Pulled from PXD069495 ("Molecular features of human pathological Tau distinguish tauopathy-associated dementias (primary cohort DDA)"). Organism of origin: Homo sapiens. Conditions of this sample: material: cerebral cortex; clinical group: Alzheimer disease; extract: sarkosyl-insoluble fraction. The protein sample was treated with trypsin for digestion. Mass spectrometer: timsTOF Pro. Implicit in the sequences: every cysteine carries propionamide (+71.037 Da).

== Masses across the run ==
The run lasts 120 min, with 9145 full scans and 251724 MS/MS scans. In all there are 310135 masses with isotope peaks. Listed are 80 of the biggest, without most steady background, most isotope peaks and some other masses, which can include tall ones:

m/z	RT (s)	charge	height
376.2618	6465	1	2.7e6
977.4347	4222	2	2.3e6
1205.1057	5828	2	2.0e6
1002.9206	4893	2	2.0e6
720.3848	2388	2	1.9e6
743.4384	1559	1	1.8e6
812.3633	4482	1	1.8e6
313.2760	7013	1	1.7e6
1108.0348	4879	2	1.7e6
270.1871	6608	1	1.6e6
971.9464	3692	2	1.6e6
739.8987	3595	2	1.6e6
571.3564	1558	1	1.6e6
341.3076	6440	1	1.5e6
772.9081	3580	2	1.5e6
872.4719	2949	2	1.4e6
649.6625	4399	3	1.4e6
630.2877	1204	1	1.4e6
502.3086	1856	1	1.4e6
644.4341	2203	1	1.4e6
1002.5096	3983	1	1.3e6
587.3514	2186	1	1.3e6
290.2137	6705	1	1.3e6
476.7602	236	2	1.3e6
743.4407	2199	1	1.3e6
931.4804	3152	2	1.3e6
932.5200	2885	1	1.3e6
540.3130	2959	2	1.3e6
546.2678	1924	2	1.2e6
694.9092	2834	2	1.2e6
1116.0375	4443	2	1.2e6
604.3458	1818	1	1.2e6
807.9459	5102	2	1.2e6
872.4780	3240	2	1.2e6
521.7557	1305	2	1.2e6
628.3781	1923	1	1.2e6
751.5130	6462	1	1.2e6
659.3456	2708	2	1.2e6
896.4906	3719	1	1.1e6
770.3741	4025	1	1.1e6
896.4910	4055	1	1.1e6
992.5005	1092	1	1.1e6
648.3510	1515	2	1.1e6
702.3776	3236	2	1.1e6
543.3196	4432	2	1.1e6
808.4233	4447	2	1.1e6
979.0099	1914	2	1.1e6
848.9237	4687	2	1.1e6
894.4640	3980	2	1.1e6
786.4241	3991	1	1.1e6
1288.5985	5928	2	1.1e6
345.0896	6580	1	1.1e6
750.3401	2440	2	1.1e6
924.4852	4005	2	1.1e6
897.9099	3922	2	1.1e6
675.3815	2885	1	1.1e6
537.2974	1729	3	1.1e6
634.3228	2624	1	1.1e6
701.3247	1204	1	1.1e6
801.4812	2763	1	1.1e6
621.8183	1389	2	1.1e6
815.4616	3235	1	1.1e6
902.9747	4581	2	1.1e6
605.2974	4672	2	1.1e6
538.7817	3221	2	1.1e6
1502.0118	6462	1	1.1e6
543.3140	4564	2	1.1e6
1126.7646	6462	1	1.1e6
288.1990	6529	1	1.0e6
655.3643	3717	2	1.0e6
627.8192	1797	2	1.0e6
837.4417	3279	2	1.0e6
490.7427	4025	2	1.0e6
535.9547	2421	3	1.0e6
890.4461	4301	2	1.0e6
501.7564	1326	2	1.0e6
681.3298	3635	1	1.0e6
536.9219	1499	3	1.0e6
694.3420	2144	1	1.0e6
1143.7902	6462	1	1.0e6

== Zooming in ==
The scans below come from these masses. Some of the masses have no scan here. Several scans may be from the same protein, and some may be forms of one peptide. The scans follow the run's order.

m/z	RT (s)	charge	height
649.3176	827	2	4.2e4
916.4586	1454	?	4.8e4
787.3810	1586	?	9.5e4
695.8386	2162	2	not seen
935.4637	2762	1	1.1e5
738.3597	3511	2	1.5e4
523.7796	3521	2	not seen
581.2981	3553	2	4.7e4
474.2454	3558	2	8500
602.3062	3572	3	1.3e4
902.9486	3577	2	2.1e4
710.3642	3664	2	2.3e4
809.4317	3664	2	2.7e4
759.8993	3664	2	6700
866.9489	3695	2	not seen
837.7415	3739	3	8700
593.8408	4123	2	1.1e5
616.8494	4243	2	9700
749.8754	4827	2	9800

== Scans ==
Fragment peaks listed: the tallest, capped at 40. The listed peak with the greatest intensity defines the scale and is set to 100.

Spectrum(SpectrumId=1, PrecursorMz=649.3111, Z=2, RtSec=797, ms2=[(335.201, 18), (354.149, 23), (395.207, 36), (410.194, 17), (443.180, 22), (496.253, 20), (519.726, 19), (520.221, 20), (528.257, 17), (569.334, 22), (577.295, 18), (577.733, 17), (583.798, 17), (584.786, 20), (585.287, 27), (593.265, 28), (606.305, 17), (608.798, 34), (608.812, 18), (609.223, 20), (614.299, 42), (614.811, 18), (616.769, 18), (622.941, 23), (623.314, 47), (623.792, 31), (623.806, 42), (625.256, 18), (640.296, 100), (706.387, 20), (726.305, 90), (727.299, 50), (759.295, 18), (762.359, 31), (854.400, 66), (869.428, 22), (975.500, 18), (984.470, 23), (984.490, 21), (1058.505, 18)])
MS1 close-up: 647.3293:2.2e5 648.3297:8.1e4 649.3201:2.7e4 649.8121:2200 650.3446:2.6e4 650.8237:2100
Shortlist:
  ENSLKTDDYGR, near certain
From: Spectrin alpha chain, non-erythrocytic 1 (SPTAN1, Q13813)
Fragment assignments: 395.207 y3; 625.256 y5; 726.305 y6; 854.400 y7; 584.786 y10(2+); 640.296 prec-H2O(2+); 585.287 y10(2+)+i

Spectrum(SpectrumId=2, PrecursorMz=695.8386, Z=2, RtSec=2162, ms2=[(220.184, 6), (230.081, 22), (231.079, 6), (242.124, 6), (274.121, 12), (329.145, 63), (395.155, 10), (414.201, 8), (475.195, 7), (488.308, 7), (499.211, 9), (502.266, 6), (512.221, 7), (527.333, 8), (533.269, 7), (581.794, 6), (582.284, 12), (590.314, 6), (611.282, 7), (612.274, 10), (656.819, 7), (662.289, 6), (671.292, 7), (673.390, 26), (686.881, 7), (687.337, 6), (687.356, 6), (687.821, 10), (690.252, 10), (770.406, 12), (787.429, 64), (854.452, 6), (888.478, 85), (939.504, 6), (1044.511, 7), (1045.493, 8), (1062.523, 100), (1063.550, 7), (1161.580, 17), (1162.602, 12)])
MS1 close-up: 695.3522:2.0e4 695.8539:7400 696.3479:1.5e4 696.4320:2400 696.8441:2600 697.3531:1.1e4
Shortlist:
  NDVCTNGQDLIK, near certain
From: Spectrin alpha chain, non-erythrocytic 1 (SPTAN1, Q13813)
Fragment assignments: 488.308 y4; 673.390 y6; 787.429 y7; 888.478 y8; 1062.523 y9; 1161.580 y10; 230.081 b2; 329.145 b3; 770.406 y7-NH3; 1044.511 y9-H2O; 1045.493 y9-NH3; 274.121 VC internal; 414.201 GQDL internal

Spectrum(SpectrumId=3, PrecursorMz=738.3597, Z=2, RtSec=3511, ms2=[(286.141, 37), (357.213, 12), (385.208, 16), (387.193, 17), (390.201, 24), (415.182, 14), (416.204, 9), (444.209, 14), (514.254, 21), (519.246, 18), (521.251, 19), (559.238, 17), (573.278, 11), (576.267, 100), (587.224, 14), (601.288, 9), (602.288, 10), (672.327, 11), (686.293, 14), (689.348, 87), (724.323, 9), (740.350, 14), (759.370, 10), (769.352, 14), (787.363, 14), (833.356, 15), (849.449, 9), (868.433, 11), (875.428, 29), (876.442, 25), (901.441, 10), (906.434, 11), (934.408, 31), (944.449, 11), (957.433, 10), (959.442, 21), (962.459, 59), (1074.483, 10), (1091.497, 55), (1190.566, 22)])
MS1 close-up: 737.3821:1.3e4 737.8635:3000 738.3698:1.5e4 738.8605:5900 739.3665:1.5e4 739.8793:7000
Shortlist:
  ADVVESWIGEKEN, near certain
From: Spectrin alpha chain, non-erythrocytic 1 (SPTAN1, Q13813)
Fragment assignments: 390.201 y3; 519.246 y4; 576.267 y5; 689.348 y6; 875.428 y7; 962.459 y8; 1091.497 y9; 1190.566 y10; 286.141 b3; 385.208 b4; 514.254 b5; 601.288 b6; 787.363 b7; 672.327 b12(2+); 559.238 y5-NH3; 944.449 y8-H2O; 1074.483 y9-NH3; 769.352 b7-H2O; 357.213 a4; 759.370 a7; 444.209 GEKE internal

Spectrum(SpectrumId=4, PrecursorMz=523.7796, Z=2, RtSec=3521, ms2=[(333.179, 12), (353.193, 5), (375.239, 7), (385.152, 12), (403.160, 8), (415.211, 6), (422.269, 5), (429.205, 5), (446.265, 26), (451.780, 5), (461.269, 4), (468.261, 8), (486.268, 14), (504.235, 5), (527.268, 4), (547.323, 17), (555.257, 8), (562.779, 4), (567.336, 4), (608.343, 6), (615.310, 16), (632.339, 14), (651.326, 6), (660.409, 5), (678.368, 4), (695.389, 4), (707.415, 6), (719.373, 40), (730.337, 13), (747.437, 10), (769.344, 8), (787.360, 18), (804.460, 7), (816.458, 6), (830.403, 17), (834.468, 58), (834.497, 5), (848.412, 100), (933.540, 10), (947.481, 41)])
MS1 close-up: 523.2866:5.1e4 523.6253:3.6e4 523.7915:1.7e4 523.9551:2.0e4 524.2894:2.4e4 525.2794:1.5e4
Shortlist:
  VVESWIGEK, near certain
From: Spectrin alpha chain, non-erythrocytic 1 (SPTAN1, Q13813)
Fragment assignments: 333.179 y3; 446.265 y4; 632.339 y5; 719.373 y6; 848.412 y7; 947.481 y8; 415.211 b4; 615.310 y5-NH3; 830.403 y7-H2O; 385.152 ESW-H2O internal; 403.160 ESW internal

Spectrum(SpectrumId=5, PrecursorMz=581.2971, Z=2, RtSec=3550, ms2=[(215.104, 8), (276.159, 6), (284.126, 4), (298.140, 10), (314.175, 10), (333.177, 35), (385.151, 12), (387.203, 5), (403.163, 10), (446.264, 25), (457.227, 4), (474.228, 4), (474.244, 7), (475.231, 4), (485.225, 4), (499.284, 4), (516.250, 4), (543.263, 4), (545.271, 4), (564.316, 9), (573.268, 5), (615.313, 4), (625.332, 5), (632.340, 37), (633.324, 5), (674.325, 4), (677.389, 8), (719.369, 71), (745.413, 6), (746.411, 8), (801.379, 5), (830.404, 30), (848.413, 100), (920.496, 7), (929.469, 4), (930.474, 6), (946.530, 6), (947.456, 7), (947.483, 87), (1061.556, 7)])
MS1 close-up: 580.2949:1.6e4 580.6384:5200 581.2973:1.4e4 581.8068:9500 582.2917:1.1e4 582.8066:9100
Compared with scan 4, this peptide measures about 115.04 Da heavier. Recurring here: that scan's y3, y4, y5, y6, y7 and y8.
Shortlist:
  DVVESWIGEK, near certain
From: Spectrin alpha chain, non-erythrocytic 1 (SPTAN1, Q13813)
Fragment assignments: 276.159 y2; 333.177 y3; 446.264 y4; 632.340 y5; 719.369 y6; 848.413 y7; 947.483 y8; 474.244 y8(2+); 215.104 b2; 314.175 b3; 615.313 y5-NH3; 830.404 y7-H2O; 929.469 y8-H2O; 930.474 y8-NH3; 385.151 ESW-H2O internal; 387.203 SWI internal; 403.163 ESW internal

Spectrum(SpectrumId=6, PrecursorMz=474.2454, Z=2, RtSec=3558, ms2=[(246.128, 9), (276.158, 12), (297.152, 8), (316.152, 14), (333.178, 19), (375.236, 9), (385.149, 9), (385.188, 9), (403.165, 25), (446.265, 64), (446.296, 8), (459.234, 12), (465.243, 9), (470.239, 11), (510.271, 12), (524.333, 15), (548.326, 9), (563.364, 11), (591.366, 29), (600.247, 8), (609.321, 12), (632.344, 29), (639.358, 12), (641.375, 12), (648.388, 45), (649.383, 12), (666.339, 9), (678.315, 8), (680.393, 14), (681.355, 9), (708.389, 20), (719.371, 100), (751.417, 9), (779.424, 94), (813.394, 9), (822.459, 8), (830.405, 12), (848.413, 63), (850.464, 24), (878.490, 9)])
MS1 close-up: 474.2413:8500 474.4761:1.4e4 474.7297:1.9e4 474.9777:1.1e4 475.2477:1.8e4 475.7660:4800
Relative to scan 4, this peptide measures about 99.07 Da lighter. Shared peaks include scan 4's y3, y4, y5, y6 and y7. Moved by the same mass: scan 4's b4 to 316.152 (b3 here).
Shortlist:
  VESWIGEK, near certain
From: Spectrin alpha chain, non-erythrocytic 1 (SPTAN1, Q13813)
Fragment assignments: 276.158 y2; 333.178 y3; 446.265 y4; 632.344 y5; 719.371 y6; 848.413 y7; 316.152 b3; 830.405 y7-H2O; 465.243 prec-H2O(2+); 403.165 ESW internal

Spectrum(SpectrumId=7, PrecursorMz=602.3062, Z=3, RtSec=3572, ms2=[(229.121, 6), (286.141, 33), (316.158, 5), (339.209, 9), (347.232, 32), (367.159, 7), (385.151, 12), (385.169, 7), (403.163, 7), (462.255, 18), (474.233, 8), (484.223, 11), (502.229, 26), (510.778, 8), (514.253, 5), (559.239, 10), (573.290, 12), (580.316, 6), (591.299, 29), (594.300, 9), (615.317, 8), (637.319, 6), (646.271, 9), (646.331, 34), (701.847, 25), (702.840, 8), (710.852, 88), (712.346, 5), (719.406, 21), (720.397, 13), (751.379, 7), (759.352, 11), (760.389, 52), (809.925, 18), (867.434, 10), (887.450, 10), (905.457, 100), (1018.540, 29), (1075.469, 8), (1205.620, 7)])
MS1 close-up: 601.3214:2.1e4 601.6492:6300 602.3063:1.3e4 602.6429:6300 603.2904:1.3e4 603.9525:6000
Relative to scan 3, the neutral mass is about 329.19 Da heavier. Recurring here: that scan's b3 and b5. Moved by the same mass: that scan's y3 to 719.406 (y6 here), y5 to 905.457 (y8 here), y6 to 1018.540 (y9 here).
Shortlist:
  ADVVESWIGEKEN(deam)SLK, near certain
From: Spectrin alpha chain, non-erythrocytic 1 (SPTAN1, Q13813)
Fragment assignments: 347.232 y3; 462.255 y4; 591.299 y5; 719.406 y6; 905.457 y8; 1018.540 y9; 646.331 y11(2+); 710.852 y12(2+); 760.389 y13(2+); 809.925 y14(2+); 867.434 y15(2+); 286.141 b3; 514.253 b5; 573.290 y5-H2O; 887.450 y8-H2O; 594.300 y10-NH3(2+); 637.319 y11-H2O(2+); 701.847 y12-H2O(2+); 751.379 y13-H2O(2+); 229.121 VE internal; 385.151 ESW-H2O internal; 403.163 ESW internal; 502.229 VESW internal

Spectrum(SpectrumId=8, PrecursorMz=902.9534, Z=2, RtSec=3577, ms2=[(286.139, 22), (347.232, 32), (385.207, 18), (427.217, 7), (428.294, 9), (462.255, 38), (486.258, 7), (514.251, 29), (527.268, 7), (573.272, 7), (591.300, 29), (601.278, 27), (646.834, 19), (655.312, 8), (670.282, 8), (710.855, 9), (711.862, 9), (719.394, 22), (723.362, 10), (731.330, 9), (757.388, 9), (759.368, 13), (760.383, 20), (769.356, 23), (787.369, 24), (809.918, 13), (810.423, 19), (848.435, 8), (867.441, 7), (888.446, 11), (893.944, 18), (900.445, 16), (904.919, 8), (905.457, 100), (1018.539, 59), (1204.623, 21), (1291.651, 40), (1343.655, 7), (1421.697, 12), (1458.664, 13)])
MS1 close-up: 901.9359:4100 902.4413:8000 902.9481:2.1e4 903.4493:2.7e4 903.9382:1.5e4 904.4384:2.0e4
Same neutral mass as scan 7, in a different charge state and at about the same time. Shared peaks include that scan's y5, y6, y8, y9, y12(2+), y13(2+), y14(2+) and y15(2+).
Shortlist:
  ADVVESWIGEKEN(deam)SLK, near certain
From: Spectrin alpha chain, non-erythrocytic 1 (SPTAN1, Q13813)
Fragment assignments: 347.232 y3; 462.255 y4; 591.300 y5; 719.394 y6; 848.435 y7; 905.457 y8; 1018.539 y9; 1204.623 y10; 1291.651 y11; 710.855 y12(2+); 760.383 y13(2+); 809.918 y14(2+); 867.441 y15(2+); 286.139 b3; 385.207 b4; 514.251 b5; 601.278 b6; 787.369 b7; 900.445 b8; 1343.655 b12; 1458.664 b13; 769.356 b7-H2O; 486.258 a5; 759.368 a7; 893.944 prec-H2O(2+); 810.423 y14(2+)+i

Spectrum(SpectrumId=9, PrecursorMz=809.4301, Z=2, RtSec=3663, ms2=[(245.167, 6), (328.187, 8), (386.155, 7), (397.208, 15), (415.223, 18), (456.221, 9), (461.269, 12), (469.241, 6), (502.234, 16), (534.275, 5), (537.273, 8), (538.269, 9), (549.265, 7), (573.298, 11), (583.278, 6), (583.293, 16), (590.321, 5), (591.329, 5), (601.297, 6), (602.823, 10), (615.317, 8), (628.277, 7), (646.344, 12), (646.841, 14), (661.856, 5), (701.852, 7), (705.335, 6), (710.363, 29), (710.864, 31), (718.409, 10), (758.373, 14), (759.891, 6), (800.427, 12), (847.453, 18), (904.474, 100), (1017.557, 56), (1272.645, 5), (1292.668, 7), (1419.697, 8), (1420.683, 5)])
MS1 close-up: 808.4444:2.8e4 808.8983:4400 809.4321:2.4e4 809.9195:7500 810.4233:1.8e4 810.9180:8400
Relative to scan 4, this peptide measures about 571.30 Da heavier. Moved by the same mass: that scan's y3 to 904.474 (y8 here), y4 to 1017.557 (y9 here), y7 to 1419.697 (y12 here).
Shortlist:
  VVESWIGEKENSLK, near certain
From: Spectrin alpha chain, non-erythrocytic 1 (SPTAN1, Q13813)
Fragment assignments: 461.269 y4; 590.321 y5; 718.409 y6; 847.453 y7; 904.474 y8; 1017.557 y9; 1419.697 y12; 710.363 y12(2+); 759.891 y13(2+); 328.187 b3; 415.223 b4; 601.297 b5; 573.298 y5-NH3; 1272.645 y11-H2O; 701.852 y12-NH3(2+); 397.208 b4-H2O; 583.293 b5-H2O; 800.427 prec-H2O(2+); 710.864 y12(2+)+i

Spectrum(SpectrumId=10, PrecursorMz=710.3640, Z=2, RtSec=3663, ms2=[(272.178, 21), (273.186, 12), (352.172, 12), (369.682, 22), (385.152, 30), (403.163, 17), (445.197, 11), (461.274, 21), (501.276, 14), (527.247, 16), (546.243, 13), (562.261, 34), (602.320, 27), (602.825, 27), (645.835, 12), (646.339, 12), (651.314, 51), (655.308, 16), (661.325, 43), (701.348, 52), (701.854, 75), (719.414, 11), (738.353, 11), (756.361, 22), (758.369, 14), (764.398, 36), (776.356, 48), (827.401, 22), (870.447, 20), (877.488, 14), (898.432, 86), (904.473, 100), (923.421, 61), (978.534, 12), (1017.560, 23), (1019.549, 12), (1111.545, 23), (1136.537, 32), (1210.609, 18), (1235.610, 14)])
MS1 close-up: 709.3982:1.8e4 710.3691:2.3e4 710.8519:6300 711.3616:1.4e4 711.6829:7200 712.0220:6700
Compared with scan 9, the neutral mass is about 198.13 Da lighter. Shared peaks include scan 9's y4, y8 and y9. Moved by the same mass: scan 9's b5 to 403.163 (b3 here).
Shortlist:
  ESWIGEKENSLK, very likely
From: Spectrin alpha chain, non-erythrocytic 1 (SPTAN1, Q13813)
Fragment assignments: 461.274 y4; 904.473 y8; 1017.560 y9; 602.320 y10(2+); 645.835 y11(2+); 403.163 b3; 385.152 b3-H2O; 701.348 prec-H2O(2+); 701.854 prec-NH3(2+); 602.825 y10(2+)+i; 646.339 y11(2+)+i

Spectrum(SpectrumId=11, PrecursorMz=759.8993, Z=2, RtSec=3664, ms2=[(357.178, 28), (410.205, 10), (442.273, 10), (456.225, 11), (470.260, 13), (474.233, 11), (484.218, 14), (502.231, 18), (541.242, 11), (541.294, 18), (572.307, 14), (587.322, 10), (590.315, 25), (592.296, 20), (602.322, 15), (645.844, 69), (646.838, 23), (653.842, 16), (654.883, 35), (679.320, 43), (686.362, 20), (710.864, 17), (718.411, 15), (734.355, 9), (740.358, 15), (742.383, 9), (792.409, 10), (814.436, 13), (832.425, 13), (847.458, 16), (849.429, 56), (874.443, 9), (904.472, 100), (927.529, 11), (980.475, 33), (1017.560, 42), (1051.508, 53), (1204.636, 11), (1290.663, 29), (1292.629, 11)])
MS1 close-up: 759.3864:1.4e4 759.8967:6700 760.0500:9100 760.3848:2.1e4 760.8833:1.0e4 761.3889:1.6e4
Against scan 9, this peptide measures about 99.06 Da lighter. The peaks in common include scan 9's y5, y6, y7, y8 and y9. Moved by the same mass: that scan's b5 to 502.231 (b4 here).
Shortlist:
  VESWIGEKENSLK, near certain
From: Spectrin alpha chain, non-erythrocytic 1 (SPTAN1, Q13813)
Fragment assignments: 590.315 y5; 718.411 y6; 847.458 y7; 904.472 y8; 1017.560 y9; 602.322 y10(2+); 1290.663 y11; 645.844 y11(2+); 502.231 b4; 572.307 y5-H2O; 484.218 b4-H2O; 474.233 a4

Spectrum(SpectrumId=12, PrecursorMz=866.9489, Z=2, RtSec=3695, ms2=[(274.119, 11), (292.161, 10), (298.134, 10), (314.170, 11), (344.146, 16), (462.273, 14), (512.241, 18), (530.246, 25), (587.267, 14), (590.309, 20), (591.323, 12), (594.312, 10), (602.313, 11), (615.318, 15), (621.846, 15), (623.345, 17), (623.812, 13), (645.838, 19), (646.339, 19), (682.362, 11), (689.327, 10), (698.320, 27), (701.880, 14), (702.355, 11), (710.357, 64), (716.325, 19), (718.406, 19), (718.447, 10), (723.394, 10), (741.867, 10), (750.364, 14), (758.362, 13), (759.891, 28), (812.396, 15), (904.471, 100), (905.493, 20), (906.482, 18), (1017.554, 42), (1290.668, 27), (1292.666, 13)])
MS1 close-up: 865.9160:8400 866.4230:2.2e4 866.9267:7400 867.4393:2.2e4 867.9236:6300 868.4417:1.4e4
Compared with scan 9, this peptide measures about 115.04 Da heavier. Recurring here: that scan's y5, y6, y8, y9, y12(2+) and y13(2+). Moved by the same mass: that scan's b5 to 716.325 (b6 here).
Shortlist:
  DVVESWIGEKENSLK, near certain
From: Spectrin alpha chain, non-erythrocytic 1 (SPTAN1, Q13813)
Fragment assignments: 590.309 y5; 718.406 y6; 904.471 y8; 1017.554 y9; 602.313 y10(2+); 1290.668 y11; 645.838 y11(2+); 710.357 y12(2+); 759.891 y13(2+); 314.170 b3; 530.246 b5; 716.325 b6; 698.320 b6-H2O; 274.119 SW internal; 646.339 y11(2+)+i

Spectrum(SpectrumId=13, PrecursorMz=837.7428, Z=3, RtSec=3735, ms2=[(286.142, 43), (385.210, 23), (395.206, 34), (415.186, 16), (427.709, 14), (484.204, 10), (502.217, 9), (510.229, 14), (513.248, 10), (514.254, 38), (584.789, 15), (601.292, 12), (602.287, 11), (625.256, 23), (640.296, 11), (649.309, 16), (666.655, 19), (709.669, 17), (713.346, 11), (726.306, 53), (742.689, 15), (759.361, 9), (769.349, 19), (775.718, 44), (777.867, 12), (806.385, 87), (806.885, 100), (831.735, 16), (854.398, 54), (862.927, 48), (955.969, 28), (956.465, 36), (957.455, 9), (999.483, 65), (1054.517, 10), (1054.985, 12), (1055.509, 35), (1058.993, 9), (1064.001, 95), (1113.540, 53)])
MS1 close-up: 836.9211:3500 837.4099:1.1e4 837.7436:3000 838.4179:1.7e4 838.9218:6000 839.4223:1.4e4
Compared with scan 3, the neutral mass is about 1035.50 Da heavier. Shared peaks include scan 3's b3, b4, b5 and b6.
Shortlist:
  ADVVESWIGEKENSLKTDDYGR, near certain
From: Spectrin alpha chain, non-erythrocytic 1 (SPTAN1, Q13813)
Fragment assignments: 395.206 y3; 510.229 y4; 625.256 y5; 726.306 y6; 854.398 y7; 427.709 y7(2+); 1054.517 y9; 584.789 y10(2+); 649.309 y11(2+); 713.346 y12(2+); 777.867 y13(2+); 806.385 y14(2+); 862.927 y15(2+); 955.969 y16(2+); 999.483 y17(2+); 1064.001 y18(2+); 1113.540 y19(2+); 775.718 y20(3+); 286.142 b3; 385.210 b4; 514.254 b5; 601.292 b6; 957.455 b9; 1058.993 b19(2+); 640.296 y11-H2O(2+); 1054.985 y18-H2O(2+); 1055.509 y18-NH3(2+); 769.349 b7-H2O; 831.735 prec-H2O(3+); 806.885 y14(2+)+i; 956.465 y16(2+)+i

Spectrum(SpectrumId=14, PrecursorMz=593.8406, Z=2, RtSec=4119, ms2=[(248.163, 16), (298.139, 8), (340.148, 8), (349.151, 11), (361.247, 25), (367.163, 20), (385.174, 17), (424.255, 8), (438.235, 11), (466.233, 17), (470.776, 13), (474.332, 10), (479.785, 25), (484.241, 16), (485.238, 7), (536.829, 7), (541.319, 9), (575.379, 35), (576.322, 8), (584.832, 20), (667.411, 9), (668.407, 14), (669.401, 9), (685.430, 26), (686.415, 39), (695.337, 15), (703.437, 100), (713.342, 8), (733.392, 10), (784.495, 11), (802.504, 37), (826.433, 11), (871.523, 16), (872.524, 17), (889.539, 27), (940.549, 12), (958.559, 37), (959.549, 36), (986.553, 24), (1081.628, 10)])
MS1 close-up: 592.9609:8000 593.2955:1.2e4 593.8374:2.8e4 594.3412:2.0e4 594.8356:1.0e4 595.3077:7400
Shortlist:
  DLS(-h2o)SVQTLLTK, toss-up
  DLSS(-h2o)VQTLLTK, long shot
Localization is not certain.
From: Spectrin alpha chain, non-erythrocytic 1 (SPTAN1, Q13813)
Fragment assignments under the best match: 248.163 y2; 361.247 y3; 474.332 y4; 575.379 y5; 703.437 y6; 802.504 y7; 889.539 y8; 958.559 y9; 479.785 y9(2+); 298.139 b3; 385.174 b4; 484.241 b5; 713.342 b7; 826.433 b8; 685.430 y6-H2O; 686.415 y6-NH3; 784.495 y7-H2O; 871.523 y8-H2O; 872.524 y8-NH3; 940.549 y9-H2O; 470.776 y9-H2O(2+); 367.163 b4-H2O; 466.233 b5-H2O; 695.337 b7-H2O; 584.832 prec-H2O(2+)

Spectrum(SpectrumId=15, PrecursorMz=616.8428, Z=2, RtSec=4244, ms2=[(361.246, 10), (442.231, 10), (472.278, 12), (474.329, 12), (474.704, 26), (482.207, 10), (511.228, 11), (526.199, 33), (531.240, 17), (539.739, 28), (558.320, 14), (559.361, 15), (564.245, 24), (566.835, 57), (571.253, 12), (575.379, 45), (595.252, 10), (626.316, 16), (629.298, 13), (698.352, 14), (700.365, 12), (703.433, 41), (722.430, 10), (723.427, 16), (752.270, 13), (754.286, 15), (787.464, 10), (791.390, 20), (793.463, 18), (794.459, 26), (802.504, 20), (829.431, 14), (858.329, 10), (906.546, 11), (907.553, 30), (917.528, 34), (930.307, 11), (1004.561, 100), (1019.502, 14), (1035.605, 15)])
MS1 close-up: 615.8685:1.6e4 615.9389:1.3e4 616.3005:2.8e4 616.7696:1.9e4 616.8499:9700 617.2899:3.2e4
Shortlist:
  DLSS(fo)VQTLLTK, very likely
From: Spectrin alpha chain, non-erythrocytic 1 (SPTAN1, Q13813)
Fragment assignments: 361.246 y3; 474.329 y4; 575.379 y5; 703.433 y6; 802.504 y7; 917.528 y8; 1004.561 y9

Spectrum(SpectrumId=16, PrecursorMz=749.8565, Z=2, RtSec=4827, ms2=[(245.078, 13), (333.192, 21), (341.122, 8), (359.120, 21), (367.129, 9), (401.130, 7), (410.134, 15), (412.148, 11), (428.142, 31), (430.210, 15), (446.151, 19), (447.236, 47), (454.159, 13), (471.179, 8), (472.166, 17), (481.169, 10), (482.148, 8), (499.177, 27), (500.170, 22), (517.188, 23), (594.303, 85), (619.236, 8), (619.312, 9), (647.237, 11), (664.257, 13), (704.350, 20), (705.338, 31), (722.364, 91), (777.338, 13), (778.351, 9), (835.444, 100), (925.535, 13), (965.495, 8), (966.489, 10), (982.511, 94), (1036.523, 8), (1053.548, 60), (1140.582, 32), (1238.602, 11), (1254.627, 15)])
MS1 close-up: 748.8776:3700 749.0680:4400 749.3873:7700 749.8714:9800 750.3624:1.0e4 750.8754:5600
Shortlist:
  DENSAFLQFNWK, near certain
From: Spectrin alpha chain, non-erythrocytic 1 (SPTAN1, Q13813)
Fragment assignments: 333.192 y2; 447.236 y3; 594.303 y4; 722.364 y5; 835.444 y6; 982.511 y7; 1053.548 y8; 1140.582 y9; 1254.627 y10; 245.078 b2; 359.120 b3; 446.151 b4; 517.188 b5; 664.257 b6; 777.338 b7; 430.210 y3-NH3; 705.338 y5-NH3; 965.495 y7-NH3; 1036.523 y8-NH3; 428.142 b4-H2O; 499.177 b5-H2O; 647.237 b6-NH3

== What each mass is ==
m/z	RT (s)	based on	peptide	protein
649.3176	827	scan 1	ENSLKTDDYGR	SPTAN1
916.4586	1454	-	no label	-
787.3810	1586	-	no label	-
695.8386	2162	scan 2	NDVCTNGQDLIK	SPTAN1
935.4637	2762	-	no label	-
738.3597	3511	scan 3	ADVVESWIGEKEN	SPTAN1
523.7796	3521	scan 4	VVESWIGEK	SPTAN1
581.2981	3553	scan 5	DVVESWIGEK	SPTAN1
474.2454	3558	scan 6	VESWIGEK	SPTAN1
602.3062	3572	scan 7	ADVVESWIGEKEN(deam)SLK	SPTAN1
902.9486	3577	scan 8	ADVVESWIGEKEN(deam)SLK	SPTAN1
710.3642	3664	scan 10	ESWIGEKENSLK	SPTAN1
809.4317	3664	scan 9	VVESWIGEKENSLK	SPTAN1
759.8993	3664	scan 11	VESWIGEKENSLK	SPTAN1
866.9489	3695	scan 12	DVVESWIGEKENSLK	SPTAN1
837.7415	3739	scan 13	ADVVESWIGEKENSLKTDDYGR	SPTAN1
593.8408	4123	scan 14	DLS(-h2o)SVQTLLTK (site uncertain)	SPTAN1
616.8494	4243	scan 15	DLSS(fo)VQTLLTK	SPTAN1
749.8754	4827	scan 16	DENSAFLQFNWK	SPTAN1

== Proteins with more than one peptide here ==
- Scans 1, 2, 3, 4, 5, 6, 7, 8, 9, 10, 11, 12, 13, 14, 15 and 16: 14 peptides of Spectrin alpha chain, non-erythrocytic 1 (SPTAN1, Q13813). These scans cover residues 1927-1938 and 1973-2017 of its 2472 residues.